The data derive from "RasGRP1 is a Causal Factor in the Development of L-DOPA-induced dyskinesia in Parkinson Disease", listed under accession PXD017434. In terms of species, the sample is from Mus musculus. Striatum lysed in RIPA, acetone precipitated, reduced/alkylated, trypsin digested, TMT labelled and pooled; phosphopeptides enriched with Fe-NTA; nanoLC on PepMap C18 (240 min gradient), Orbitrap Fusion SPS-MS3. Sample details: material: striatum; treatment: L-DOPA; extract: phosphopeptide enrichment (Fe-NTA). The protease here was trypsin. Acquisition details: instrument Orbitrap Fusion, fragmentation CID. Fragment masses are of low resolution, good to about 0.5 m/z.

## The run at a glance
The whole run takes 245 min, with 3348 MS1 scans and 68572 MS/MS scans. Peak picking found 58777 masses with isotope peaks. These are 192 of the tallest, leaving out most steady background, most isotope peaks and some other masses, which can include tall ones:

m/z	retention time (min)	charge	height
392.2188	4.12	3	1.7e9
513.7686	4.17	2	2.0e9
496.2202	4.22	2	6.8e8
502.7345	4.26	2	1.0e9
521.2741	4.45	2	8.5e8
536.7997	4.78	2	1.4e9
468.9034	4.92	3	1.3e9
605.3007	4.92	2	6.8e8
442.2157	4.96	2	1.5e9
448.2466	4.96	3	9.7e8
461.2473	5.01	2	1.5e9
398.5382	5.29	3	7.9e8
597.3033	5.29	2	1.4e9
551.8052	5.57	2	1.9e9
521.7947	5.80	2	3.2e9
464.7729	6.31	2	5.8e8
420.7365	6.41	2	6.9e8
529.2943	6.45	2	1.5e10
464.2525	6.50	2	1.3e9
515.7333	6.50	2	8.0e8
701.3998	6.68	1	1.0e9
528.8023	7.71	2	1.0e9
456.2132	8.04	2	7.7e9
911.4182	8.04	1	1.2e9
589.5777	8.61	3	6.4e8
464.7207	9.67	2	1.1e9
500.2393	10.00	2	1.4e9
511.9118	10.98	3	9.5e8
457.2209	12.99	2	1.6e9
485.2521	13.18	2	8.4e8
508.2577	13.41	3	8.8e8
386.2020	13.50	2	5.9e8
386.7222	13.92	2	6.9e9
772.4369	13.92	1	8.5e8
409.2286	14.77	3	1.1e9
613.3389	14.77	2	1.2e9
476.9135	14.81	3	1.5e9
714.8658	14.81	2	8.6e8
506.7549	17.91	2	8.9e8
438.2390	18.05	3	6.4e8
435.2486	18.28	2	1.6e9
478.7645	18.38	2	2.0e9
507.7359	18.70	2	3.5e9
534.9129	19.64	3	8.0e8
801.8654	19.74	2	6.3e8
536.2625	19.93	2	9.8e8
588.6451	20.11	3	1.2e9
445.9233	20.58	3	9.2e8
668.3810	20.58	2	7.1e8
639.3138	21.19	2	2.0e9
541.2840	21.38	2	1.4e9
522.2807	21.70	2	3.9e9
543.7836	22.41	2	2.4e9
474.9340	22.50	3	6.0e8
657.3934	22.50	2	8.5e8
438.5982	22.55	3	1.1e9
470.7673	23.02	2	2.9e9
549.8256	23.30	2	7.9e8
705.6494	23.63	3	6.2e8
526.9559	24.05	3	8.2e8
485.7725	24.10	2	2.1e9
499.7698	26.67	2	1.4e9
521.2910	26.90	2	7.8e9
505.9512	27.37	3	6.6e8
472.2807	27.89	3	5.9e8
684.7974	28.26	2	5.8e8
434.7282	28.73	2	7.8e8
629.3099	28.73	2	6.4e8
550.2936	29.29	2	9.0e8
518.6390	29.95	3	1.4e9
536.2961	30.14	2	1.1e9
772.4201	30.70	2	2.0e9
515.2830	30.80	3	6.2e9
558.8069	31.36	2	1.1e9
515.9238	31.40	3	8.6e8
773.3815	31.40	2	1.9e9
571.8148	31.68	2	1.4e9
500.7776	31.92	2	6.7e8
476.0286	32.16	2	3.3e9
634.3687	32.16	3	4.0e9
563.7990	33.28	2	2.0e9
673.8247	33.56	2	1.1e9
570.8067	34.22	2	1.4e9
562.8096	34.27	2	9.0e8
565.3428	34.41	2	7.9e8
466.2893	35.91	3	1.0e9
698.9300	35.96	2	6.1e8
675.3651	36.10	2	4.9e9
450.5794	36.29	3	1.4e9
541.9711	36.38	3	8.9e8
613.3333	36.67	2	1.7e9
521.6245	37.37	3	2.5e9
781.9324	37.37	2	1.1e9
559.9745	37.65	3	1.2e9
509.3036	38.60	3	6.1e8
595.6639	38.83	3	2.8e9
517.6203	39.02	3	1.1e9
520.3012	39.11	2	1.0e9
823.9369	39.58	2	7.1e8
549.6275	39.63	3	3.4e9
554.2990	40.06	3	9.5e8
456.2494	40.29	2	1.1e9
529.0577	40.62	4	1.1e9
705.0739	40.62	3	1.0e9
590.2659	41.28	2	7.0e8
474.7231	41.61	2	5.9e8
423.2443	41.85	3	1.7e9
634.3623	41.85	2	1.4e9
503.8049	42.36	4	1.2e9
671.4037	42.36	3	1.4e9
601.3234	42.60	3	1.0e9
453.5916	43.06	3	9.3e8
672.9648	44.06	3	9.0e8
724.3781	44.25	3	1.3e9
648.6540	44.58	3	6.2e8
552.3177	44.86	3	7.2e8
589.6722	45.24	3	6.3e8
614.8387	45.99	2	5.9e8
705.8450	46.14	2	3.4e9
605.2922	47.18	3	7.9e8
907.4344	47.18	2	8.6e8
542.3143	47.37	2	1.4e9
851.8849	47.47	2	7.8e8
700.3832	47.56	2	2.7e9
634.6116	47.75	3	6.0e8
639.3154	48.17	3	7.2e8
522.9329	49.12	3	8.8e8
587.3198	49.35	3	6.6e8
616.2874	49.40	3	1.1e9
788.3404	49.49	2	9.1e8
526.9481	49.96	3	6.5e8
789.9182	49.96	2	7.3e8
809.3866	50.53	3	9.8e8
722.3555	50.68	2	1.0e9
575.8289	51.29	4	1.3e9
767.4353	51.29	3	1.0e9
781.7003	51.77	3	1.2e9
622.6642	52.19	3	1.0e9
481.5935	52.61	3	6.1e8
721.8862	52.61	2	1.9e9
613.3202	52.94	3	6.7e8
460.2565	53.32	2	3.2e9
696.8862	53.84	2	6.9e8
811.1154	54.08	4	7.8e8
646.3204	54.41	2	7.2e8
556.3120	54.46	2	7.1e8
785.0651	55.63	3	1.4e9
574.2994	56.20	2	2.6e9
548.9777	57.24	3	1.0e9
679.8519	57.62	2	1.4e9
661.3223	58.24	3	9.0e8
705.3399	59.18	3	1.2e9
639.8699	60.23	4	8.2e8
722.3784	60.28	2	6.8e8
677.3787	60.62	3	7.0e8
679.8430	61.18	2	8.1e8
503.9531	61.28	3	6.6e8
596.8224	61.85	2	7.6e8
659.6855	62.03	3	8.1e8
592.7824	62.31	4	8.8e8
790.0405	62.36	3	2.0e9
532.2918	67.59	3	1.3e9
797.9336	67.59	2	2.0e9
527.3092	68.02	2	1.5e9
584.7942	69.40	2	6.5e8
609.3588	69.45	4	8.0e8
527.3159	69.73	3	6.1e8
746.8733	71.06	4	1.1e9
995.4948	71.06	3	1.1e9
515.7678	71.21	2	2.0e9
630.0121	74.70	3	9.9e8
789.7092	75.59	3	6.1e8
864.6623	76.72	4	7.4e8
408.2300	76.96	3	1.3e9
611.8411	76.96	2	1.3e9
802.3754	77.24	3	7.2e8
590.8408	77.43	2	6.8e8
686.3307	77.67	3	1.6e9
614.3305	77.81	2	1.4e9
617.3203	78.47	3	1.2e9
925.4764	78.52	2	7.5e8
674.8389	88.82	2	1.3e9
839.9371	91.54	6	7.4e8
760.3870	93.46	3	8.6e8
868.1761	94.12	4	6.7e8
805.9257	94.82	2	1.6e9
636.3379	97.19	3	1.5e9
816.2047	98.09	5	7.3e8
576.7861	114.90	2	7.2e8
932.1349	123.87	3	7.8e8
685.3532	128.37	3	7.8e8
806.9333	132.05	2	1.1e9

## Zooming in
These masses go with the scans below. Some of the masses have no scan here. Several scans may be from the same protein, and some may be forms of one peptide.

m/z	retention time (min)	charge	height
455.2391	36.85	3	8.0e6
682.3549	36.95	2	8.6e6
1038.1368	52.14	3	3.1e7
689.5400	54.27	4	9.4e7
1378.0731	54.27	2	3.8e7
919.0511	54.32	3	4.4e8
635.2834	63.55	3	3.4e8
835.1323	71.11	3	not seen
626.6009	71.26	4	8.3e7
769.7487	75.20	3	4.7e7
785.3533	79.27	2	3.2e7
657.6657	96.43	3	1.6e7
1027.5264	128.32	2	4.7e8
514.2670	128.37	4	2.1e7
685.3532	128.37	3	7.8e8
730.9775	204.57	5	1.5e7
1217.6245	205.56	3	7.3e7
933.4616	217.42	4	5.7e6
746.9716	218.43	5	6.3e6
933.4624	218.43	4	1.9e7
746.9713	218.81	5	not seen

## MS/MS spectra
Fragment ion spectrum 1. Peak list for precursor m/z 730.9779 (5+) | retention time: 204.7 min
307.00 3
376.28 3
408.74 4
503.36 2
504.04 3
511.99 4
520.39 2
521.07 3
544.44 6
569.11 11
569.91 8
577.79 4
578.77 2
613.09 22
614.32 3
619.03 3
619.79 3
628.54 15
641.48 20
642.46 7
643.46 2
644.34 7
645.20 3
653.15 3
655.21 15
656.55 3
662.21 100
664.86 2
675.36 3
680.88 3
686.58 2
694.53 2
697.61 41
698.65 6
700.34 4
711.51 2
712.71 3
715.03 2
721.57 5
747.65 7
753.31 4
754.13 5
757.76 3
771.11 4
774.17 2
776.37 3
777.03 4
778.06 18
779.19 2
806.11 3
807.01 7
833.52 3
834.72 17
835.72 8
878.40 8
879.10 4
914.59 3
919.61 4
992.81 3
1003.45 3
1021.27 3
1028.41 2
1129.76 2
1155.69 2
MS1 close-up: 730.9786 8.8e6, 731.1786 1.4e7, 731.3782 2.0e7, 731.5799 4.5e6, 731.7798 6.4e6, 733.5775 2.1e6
Candidate peptides:
  (tmt)-GASPVPESSLTADLLSVDAFAAPSPASTAS(ph)PAK(tmt) | 80%
Source protein: Clathrin coat assembly protein AP180 (Snap91, Q61548), if the peptide is right
Fragment assignments: 376.28: y1 | 544.44: y3 | 628.54: b11++ | 641.48: b5 | 642.46: b5 M+1 | 662.21: y11++ | 697.61: y12++ | 778.06: b14++ | 834.72: b15++

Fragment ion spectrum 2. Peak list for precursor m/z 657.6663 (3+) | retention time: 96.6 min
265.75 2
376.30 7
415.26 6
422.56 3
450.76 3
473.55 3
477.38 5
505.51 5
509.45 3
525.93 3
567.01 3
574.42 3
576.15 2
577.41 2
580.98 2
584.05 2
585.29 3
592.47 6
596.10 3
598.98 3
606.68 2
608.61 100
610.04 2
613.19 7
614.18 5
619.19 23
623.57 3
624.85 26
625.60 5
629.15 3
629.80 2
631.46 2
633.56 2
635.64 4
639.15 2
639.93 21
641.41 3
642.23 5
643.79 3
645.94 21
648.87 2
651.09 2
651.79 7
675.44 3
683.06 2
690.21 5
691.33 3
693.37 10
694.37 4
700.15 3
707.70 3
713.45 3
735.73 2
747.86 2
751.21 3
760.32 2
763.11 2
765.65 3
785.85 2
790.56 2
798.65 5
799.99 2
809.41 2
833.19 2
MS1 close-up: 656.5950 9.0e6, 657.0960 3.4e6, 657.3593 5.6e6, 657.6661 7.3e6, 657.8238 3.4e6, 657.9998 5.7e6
Candidate peptides:
  (tmt)-LNQSS(ph)PDNLTDTK(tmt) | 70%
  (tmt)-LNQS(ph)SPDNLTDTK(tmt) | 30%
Source protein: Calmodulin-regulated spectrin-associated protein 2 (Camsap2, Q8C1B1)
Fragment assignments, taking the likeliest candidate: 376.30: y1 | 592.47: y3 | 639.93: b9++ | 693.37: y4 | 694.37: y4 M+1

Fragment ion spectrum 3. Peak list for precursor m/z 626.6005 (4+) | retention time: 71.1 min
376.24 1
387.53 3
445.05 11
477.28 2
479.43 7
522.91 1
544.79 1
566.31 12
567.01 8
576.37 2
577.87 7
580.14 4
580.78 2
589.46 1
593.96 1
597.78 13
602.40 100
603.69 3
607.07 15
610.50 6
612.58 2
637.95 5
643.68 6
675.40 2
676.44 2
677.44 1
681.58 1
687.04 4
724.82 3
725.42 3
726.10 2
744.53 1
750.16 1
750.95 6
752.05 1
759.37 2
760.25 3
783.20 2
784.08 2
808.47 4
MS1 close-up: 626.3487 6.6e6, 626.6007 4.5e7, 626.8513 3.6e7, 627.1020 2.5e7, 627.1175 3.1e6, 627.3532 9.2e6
Candidate peptides:
  (tmt)-K(tmt)GEDS(ph)SDDK(tmt)VVVTK(tmt) | 80%
  (tmt)-K(tmt)GEDSS(ph)DDK(tmt)VVVTK(tmt) | 20%
Source protein: Neurofilament medium polypeptide (Nefm, P08553)
Fragment assignments, taking the likeliest candidate: 445.05: b4++ | 477.28: y2 | 479.43: b5-H3PO4++ | 566.31: y6++ | 576.37: y3 | 602.40: parent-H3PO4++++ | 607.07: y13-H3PO4+++ | 637.95: b8-H3PO4++ | 675.40: y4 | 687.04: b8++ | 808.47: y10++

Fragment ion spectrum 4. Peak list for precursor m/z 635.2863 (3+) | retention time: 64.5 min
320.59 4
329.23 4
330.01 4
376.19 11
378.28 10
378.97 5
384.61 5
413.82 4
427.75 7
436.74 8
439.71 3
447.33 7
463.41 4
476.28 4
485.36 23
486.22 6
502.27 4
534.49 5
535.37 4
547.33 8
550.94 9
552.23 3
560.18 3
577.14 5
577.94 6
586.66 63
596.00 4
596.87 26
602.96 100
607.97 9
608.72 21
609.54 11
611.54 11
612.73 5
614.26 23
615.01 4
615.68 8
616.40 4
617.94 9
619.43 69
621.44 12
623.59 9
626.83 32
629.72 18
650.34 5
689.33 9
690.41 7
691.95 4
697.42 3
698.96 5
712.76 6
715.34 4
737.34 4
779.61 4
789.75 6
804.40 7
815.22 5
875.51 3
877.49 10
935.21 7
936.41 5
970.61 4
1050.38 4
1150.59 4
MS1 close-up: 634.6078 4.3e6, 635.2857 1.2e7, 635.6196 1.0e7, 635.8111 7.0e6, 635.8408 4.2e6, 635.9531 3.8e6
Candidate peptides:
  (tmt)-SRS(ph)DVDMDAAAEATR | 65%
  (tmt)-S(ph)RSDVDMDAAAEATR | 35%
Source protein: Rho guanine nucleotide exchange factor 11 (Arhgef11, Q68FM7)
Fragment assignments, taking the likeliest candidate: 378.28: b4++ | 476.28: y4 | 485.36: b6++ | 547.33: y5 | 550.94: b7++ | 602.96: parent-H3PO4+++ | 608.72: b8++ | 689.33: y7 | 804.40: y8 | 935.21: y9 | 1050.38: y10

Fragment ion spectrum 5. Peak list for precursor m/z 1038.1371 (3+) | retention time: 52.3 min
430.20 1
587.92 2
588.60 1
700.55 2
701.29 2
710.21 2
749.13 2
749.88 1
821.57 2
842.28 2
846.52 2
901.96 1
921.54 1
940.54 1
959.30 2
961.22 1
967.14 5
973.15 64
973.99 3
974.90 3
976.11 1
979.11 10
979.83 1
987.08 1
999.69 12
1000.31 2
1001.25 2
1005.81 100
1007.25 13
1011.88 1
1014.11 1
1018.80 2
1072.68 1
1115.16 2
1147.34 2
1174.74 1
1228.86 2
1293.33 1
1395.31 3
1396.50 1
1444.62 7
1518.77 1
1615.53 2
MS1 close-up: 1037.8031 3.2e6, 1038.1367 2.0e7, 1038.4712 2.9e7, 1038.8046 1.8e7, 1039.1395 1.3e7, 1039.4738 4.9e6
Candidate peptides:
  (tmt)-AEEEGGS(ph)EEEGSDRS(ph)PQESK(tmt)K(tmt) | 60%
  (tmt)-AEEEGGSEEEGS(ph)DRS(ph)PQESK(tmt)K(tmt) | 30%
Source protein: Neurofilament medium polypeptide (Nefm, P08553)
Fragment assignments, taking the likeliest candidate: 587.92: y6++ | 959.30: y13-H3PO4++ | 1005.81: parent-H3PO4+++ | 1018.80: b16++

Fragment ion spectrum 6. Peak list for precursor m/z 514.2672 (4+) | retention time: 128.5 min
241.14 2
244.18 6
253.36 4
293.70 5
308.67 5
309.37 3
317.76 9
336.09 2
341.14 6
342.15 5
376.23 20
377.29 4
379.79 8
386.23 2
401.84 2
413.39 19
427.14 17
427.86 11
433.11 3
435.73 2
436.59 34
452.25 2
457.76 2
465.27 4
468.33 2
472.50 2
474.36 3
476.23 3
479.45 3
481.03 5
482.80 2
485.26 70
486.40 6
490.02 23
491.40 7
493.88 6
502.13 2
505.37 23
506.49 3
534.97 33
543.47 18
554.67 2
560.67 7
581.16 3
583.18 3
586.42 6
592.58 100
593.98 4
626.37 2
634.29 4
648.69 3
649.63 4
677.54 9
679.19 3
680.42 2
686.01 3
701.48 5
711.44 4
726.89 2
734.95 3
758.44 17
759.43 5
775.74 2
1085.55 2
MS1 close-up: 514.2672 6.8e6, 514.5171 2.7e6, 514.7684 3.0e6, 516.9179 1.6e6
Candidate peptides:
  (tmt)-GVVTN(deam)GLDVS(ph)PAEEK(tmt) | 90%
Source protein: Neurofilament medium polypeptide (Nefm, P08553)
Fragment assignments: 317.76: y3++ | 376.23: y1 | 377.29: y1 M+1 | 386.23: b2 | 427.14: b7-H2O++ | 436.59: b7++ | 485.26: b3 or y6++ | 490.02: parent-H3PO4++++ | 493.88: b8++ | 505.37: y2 | 506.49: y2 M+1 | 534.97: y7++ | 543.47: b9++ or y8-H3PO4++ | 586.42: b4 | 592.58: y8++ | 626.37: b11-H3PO4++ | 634.29: y3 | 677.54: y10++ | 686.01: y11-H3PO4++ | 701.48: b5 | 734.95: y11++ | 758.44: b6 | 759.43: b6 M+1

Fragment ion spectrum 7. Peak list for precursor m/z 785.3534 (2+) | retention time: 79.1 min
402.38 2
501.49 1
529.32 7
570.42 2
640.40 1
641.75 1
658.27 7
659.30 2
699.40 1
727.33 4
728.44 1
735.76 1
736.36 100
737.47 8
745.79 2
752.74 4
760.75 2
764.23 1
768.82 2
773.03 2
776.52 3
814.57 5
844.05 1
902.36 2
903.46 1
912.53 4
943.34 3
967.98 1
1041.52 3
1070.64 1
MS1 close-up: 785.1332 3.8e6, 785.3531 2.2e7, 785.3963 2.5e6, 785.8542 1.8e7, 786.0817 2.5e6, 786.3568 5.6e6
Candidate peptides:
  (tmt)-GDVS(ph)EDEPSLGR | 99%
Source protein: mRNA cap guanine-N(7) methyltransferase (Rnmt, Q9D0L8)
Fragment assignments: 529.32: y5 | 570.42: b4-H3PO4 | 658.27: y6 | 659.30: y6 M+1 | 699.40: b5-H3PO4 | 736.36: parent-H3PO4++ | 776.52: parent-H2O++ | 814.57: b6-H3PO4 | 912.53: b6 | 943.34: b7-H3PO4 | 1041.52: b7

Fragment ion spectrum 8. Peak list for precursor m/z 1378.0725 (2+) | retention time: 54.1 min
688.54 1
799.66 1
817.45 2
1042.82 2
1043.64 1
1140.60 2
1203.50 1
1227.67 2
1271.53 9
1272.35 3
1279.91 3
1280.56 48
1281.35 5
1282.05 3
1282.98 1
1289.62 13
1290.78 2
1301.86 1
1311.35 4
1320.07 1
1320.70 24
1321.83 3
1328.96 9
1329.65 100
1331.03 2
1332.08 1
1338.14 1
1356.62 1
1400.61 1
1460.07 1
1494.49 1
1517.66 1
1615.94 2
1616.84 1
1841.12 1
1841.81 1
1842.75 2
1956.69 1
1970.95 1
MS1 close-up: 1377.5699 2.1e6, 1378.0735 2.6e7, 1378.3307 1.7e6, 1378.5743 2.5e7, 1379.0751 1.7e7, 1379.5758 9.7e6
Candidate peptides:
  (tmt)-AEEEGGS(ph)EEEGSDRS(ph)PQESK(tmt) | 85%
Source protein: Neurofilament medium polypeptide (Nefm, P08553)
Fragment assignments: 817.45: y5 | 1042.82: y7-H3PO4 | 1043.64: y7-H3PO4 M+1 | 1140.60: y7 | 1227.67: b9 | 1301.86: y10-H3PO4 | 1328.96: parent-H3PO4++ | 1356.62: b10 | 1517.66: b13-H3PO4 | 1615.94: b13 | 1616.84: b13 M+1

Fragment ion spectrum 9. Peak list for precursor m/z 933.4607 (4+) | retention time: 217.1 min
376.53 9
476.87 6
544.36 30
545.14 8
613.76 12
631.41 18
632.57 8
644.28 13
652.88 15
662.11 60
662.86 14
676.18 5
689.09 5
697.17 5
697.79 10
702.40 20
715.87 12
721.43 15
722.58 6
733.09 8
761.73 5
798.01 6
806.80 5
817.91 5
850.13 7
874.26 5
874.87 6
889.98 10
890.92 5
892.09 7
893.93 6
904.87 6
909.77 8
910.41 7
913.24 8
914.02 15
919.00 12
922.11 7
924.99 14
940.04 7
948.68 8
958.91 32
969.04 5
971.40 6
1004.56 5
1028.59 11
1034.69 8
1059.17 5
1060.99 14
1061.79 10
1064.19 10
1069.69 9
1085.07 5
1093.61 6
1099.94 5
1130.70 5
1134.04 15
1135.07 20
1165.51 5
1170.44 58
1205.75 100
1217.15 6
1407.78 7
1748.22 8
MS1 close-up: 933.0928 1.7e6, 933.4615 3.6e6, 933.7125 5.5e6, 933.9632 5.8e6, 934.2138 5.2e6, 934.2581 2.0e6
Candidate peptides:
  (tmt)-GAS(ph)PVPESSLTADLLSVDAFAAPS(ph)PASTASPAK(tmt) | 45%
  (tmt)-GAS(ph)PVPESSLTADLLSVDAFAAPSPAS(ph)TASPAK(tmt) | 10%
  (tmt)-GAS(ph)PVPESSLTADLLSVDAFAAPSPAST(ph)ASPAK(tmt) | 10%
  (tmt)-GASPVPES(ph)SLTADLLSVDAFAAPS(ph)PASTASPAK(tmt) | 10%
Source protein: Clathrin coat assembly protein AP180 (Snap91, Q61548), if the peptide is right
Fragment assignments, taking the likeliest candidate: 376.53: y1 | 544.36: y3 | 613.76: y10++ | 631.41: y4 | 632.57: y4 M+1 | 662.11: y11++ | 697.79: y12++ | 702.40: y5 | 721.43: b5 | 722.58: b5 M+1 | 733.09: y13++ | 919.00: b17-H3PO4++ | 940.04: y17-H2O++ | 958.91: b17-H2O++ | 1034.69: b8 | 1060.99: b19++ | 1085.07: b20-H3PO4++ | 1134.04: b20++

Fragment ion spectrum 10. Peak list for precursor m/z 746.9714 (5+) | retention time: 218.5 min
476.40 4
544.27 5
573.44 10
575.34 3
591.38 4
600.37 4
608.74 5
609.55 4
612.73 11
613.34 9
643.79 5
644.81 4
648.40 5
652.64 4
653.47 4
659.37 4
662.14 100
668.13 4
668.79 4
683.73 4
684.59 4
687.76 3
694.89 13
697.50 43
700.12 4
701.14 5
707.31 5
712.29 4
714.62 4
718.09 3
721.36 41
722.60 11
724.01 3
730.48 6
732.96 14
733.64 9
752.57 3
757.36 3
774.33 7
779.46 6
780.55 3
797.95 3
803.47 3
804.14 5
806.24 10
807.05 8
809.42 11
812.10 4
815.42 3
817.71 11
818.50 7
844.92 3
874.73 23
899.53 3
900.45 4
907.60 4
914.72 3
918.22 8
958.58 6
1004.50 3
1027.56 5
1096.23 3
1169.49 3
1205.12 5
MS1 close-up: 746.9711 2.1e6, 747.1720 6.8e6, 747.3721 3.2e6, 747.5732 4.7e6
Candidate peptides:
  (tmt)-GAS(ph)PVPESSLTADLLSVDAFAAPSPASTAS(ph)PAK(tmt) | 45%
  (tmt)-GAS(ph)PVPESSLTADLLSVDAFAAPS(ph)PASTASPAK(tmt) | 20%
  (tmt)-GAS(ph)PVPESSLTADLLSVDAFAAPSPAS(ph)TASPAK(tmt) | 15%
Source protein: Clathrin coat assembly protein AP180 (Snap91, Q61548), if the peptide is right
Fragment assignments, taking the likeliest candidate: 544.27: y3 | 613.34: y4-H3PO4 or y10++ | 662.14: y11++ | 697.50: y12++ | 721.36: b5 | 732.96: y13++ | 874.73: b15++ | 918.22: b16++

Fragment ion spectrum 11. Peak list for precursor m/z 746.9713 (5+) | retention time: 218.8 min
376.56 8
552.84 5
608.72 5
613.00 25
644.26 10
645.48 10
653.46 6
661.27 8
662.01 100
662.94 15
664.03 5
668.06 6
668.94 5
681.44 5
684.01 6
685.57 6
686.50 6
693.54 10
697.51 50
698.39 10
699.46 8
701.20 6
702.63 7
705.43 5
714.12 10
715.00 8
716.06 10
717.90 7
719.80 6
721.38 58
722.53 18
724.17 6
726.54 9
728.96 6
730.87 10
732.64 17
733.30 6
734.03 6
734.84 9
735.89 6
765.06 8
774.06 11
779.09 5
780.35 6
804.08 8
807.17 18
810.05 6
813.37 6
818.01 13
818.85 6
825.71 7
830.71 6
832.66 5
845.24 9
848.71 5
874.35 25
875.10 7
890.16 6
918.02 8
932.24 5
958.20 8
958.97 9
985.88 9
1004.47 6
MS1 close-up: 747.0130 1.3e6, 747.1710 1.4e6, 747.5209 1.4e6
Candidate peptides:
  (tmt)-GAS(ph)PVPESSLTADLLSVDAFAAPSPASTAS(ph)PAK(tmt) | 30%
  (tmt)-GAS(ph)PVPESSLTADLLSVDAFAAPS(ph)PASTASPAK(tmt) | 15%
  (tmt)-GAS(ph)PVPESSLTADLLSVDAFAAPSPAS(ph)TASPAK(tmt) | 5%
  (tmt)-GASPVPESS(ph)LTADLLSVDAFAAPSPASTAS(ph)PAK(tmt) | 5%
Source protein: Clathrin coat assembly protein AP180 (Snap91, Q61548), if the peptide is right
Fragment assignments, taking the likeliest candidate: 662.01: y11++ | 697.51: y12++ | 721.38: b5 | 722.53: b5 M+1

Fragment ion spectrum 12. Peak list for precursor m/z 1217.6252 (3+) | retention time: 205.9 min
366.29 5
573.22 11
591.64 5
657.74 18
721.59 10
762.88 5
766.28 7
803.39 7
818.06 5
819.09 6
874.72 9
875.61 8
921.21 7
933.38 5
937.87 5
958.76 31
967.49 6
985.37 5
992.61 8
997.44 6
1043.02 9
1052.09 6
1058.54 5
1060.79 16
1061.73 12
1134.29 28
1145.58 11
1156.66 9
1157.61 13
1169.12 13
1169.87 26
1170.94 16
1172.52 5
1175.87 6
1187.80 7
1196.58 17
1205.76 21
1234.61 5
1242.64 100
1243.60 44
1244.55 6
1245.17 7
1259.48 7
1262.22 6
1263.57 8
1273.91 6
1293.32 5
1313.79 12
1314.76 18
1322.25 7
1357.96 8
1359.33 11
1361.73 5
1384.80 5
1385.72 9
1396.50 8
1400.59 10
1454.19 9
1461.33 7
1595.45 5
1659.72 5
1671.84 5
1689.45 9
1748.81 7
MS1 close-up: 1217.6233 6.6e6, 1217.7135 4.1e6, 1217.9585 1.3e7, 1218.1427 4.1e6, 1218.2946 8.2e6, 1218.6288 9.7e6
Candidate peptides:
  (tmt)-GAS(ph)PVPESSLTADLLSVDAFAAPSPASTASPAK(tmt) | 65%
  (tmt)-GASPVPES(ph)SLTADLLSVDAFAAPSPASTASPAK(tmt) | 10%
  (tmt)-GASPVPESS(ph)LTADLLSVDAFAAPSPASTASPAK(tmt) | 10%
Source protein: Clathrin coat assembly protein AP180 (Snap91, Q61548)
Fragment assignments, taking the likeliest candidate: 573.22: y10++ | 657.74: y12++ | 721.59: b5 | 803.39: y6 | 874.72: b15++ | 958.76: b17-H2O++ | 967.49: b17++ | 1058.54: y9 | 1060.79: b19++ | 1134.29: b20++ | 1145.58: y10 | 1169.87: b21++ | 1196.58: b22-H2O++ or b22-NH3++ | 1234.61: b10 | 1242.64: y11 | 1243.60: y11 M+1 | 1313.79: y12 | 1384.80: y13

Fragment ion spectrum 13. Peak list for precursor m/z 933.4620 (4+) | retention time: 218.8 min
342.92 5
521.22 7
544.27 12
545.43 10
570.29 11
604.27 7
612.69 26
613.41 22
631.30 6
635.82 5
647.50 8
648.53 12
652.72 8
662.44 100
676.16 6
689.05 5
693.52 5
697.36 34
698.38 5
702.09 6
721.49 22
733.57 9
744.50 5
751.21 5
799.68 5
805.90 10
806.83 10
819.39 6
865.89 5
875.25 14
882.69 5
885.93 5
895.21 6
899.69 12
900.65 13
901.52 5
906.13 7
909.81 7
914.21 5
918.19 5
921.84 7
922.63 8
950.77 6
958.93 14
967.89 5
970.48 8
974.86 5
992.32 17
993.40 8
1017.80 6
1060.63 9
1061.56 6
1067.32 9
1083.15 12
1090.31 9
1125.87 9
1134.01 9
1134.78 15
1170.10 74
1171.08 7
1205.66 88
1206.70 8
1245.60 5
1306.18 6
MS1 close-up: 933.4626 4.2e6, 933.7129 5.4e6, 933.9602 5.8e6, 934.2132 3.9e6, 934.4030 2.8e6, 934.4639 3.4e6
Candidate peptides:
  (tmt)-GAS(ph)PVPESSLTADLLSVDAFAAPSPASTAS(ph)PAK(tmt) | 30%
  (tmt)-GAS(ph)PVPESSLTADLLSVDAFAAPSPAS(ph)TASPAK(tmt) | 15%
  (tmt)-GAS(ph)PVPESSLTADLLSVDAFAAPSPAST(ph)ASPAK(tmt) | 15%
Source protein: Clathrin coat assembly protein AP180 (Snap91, Q61548), if the peptide is right
Fragment assignments, taking the likeliest candidate: 342.92: y5-H3PO4++ | 544.27: y3 | 604.27: b4-H2O | 613.41: y4-H3PO4 or y10++ | 648.53: y12-H3PO4++ | 697.36: y12++ | 721.49: b5 | 899.69: y16++ | 918.19: b16++ | 970.48: y7 | 992.32: y18++ | 1060.63: b19++ | 1134.01: b20++

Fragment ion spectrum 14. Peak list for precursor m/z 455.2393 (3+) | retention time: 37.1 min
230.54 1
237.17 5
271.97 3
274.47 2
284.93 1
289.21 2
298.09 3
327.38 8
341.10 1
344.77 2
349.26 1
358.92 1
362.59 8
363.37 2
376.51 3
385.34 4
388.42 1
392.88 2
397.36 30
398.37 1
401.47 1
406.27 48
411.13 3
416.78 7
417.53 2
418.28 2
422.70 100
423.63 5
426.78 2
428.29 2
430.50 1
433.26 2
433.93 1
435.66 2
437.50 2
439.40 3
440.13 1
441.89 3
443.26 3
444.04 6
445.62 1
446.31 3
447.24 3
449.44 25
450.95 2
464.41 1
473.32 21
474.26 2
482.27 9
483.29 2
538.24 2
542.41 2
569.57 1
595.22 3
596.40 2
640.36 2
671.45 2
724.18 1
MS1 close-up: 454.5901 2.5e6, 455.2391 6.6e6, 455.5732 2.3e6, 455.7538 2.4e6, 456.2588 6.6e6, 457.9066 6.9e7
Candidate peptides:
  (tmt)-DHIES(ph)PK(tmt) | 99%
Source protein: Calmodulin-regulated spectrin-associated protein 2 (Camsap2, Q8C1B1)
Fragment assignments: 385.34: y4++ | 392.88: y5-H3PO4++ | 397.36: b5-H3PO4++ | 422.70: parent-H3PO4+++ | 441.89: y5++ | 449.44: parent-H2O+++ | 473.32: y2 | 474.26: y2 M+1 | 482.27: b2 | 483.29: b2 M+1 | 542.41: y3-H3PO4 | 595.22: b3 | 671.45: y4-H3PO4

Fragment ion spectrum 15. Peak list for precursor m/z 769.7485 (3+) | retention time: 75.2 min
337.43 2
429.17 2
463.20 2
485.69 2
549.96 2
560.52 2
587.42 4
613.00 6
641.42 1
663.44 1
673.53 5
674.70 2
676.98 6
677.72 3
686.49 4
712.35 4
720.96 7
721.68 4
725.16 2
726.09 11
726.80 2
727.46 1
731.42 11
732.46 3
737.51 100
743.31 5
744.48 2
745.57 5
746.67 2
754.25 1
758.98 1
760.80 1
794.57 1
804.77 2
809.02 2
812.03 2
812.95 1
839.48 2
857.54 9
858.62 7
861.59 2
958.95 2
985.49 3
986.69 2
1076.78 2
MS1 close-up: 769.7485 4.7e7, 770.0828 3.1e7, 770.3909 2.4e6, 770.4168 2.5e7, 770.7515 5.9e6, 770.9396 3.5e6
Candidate peptides:
  (tmt)-K(tmt)PGNNEGS(ph)GAPSPLSK(tmt) | 99%
Source protein: Clathrin coat assembly protein AP180 (Snap91, Q61548)
Fragment assignments: 549.96: b6++ | 587.42: b1 | 613.00: b8-H3PO4++ | 673.53: y4 | 674.70: y4 M+1 | 676.98: b10-H3PO4++ | 677.72: y12-H3PO4++ | 726.09: b10++ | 737.51: parent-H3PO4+++ | 857.54: y6 | 985.49: y8

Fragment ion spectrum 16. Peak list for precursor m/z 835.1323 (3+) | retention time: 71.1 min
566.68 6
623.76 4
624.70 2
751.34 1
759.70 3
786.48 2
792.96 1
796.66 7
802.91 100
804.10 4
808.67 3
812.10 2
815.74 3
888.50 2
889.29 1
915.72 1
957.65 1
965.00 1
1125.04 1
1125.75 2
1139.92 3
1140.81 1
Candidate peptides:
  (tmt)-K(tmt)GEDS(ph)SDDK(tmt)VVVTK(tmt) | 55%
  (tmt)-K(tmt)GEDSS(ph)DDK(tmt)VVVTK(tmt) | 35%
Source protein: Neurofilament medium polypeptide (Nefm, P08553)
Fragment assignments, taking the likeliest candidate: 566.68: y6++ | 623.76: y7++ | 759.70: y10-H3PO4++ | 802.91: parent-H3PO4+++ | 808.67: y10++

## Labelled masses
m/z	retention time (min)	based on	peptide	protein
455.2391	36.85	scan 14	(tmt)-DHIES(ph)PK(tmt)	Camsap2
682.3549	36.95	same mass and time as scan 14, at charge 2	(tmt)-DHIES(ph)PK(tmt)	Camsap2
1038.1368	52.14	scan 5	(tmt)-AEEEGGS(ph)EEEGSDRS(ph)PQESK(tmt)K(tmt) (site uncertain)	Nefm
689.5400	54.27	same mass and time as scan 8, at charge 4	(tmt)-AEEEGGS(ph)EEEGSDRS(ph)PQESK(tmt)	Nefm
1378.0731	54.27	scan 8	(tmt)-AEEEGGS(ph)EEEGSDRS(ph)PQESK(tmt)	Nefm
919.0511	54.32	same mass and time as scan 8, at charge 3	(tmt)-AEEEGGS(ph)EEEGSDRS(ph)PQESK(tmt)	Nefm
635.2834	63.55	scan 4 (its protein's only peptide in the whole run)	(tmt)-SRS(ph)DVDMDAAAEATR (site uncertain)	Arhgef11 (rests on one peptide)
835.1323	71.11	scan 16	(tmt)-K(tmt)GEDS(ph)SDDK(tmt)VVVTK(tmt) (site uncertain)	Nefm
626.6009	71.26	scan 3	(tmt)-K(tmt)GEDS(ph)SDDK(tmt)VVVTK(tmt) (site uncertain)	Nefm
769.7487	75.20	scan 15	(tmt)-K(tmt)PGNNEGS(ph)GAPSPLSK(tmt)	Snap91
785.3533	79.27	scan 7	(tmt)-GDVS(ph)EDEPSLGR	Rnmt
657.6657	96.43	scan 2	(tmt)-LNQSS(ph)PDNLTDTK(tmt) (site uncertain)	Camsap2
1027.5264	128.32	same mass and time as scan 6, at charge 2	(tmt)-GVVTN(deam)GLDVS(ph)PAEEK(tmt)	Nefm
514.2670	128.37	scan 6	(tmt)-GVVTN(deam)GLDVS(ph)PAEEK(tmt)	Nefm
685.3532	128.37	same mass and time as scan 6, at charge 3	(tmt)-GVVTN(deam)GLDVS(ph)PAEEK(tmt)	Nefm
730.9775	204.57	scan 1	(tmt)-GASPVPESSLTADLLSVDAFAAPSPASTAS(ph)PAK(tmt) (uncertain)	Snap91, if the peptide is right
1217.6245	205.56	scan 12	(tmt)-GAS(ph)PVPESSLTADLLSVDAFAAPSPASTASPAK(tmt) (site uncertain)	Snap91
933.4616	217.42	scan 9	(tmt)-GAS(ph)PVPESSLTADLLSVDAFAAPS(ph)PASTASPAK(tmt) (only a guess)	Snap91, if the peptide is right
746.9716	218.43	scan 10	(tmt)-GAS(ph)PVPESSLTADLLSVDAFAAPSPASTAS(ph)PAK(tmt) (only a guess)	Snap91, if the peptide is right
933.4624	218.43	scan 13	(tmt)-GAS(ph)PVPESSLTADLLSVDAFAAPSPASTAS(ph)PAK(tmt) (only a guess)	Snap91, if the peptide is right
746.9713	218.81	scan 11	(tmt)-GAS(ph)PVPESSLTADLLSVDAFAAPSPASTAS(ph)PAK(tmt) (only a guess)	Snap91, if the peptide is right

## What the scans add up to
- Scans 2 and 14: 2 peptides of Calmodulin-regulated spectrin-associated protein 2 (Camsap2, Q8C1B1). These scans cover residues 569-581 and 1244-1250 of its 1461 residues.
- Scans 3, 5, 6, 8 and 16: 4 peptides of Neurofilament medium polypeptide (Nefm, P08553). These scans cover residues 709-729 and 760-788 of its 848 residues.
- Scans 12 and 15: 2 peptides of Clathrin coat assembly protein AP180 (Snap91, Q61548). These scans cover residues 289-304 and 598-630 of its 901 residues. Scans 1, 9, 10, 11 and 13 may belong here too.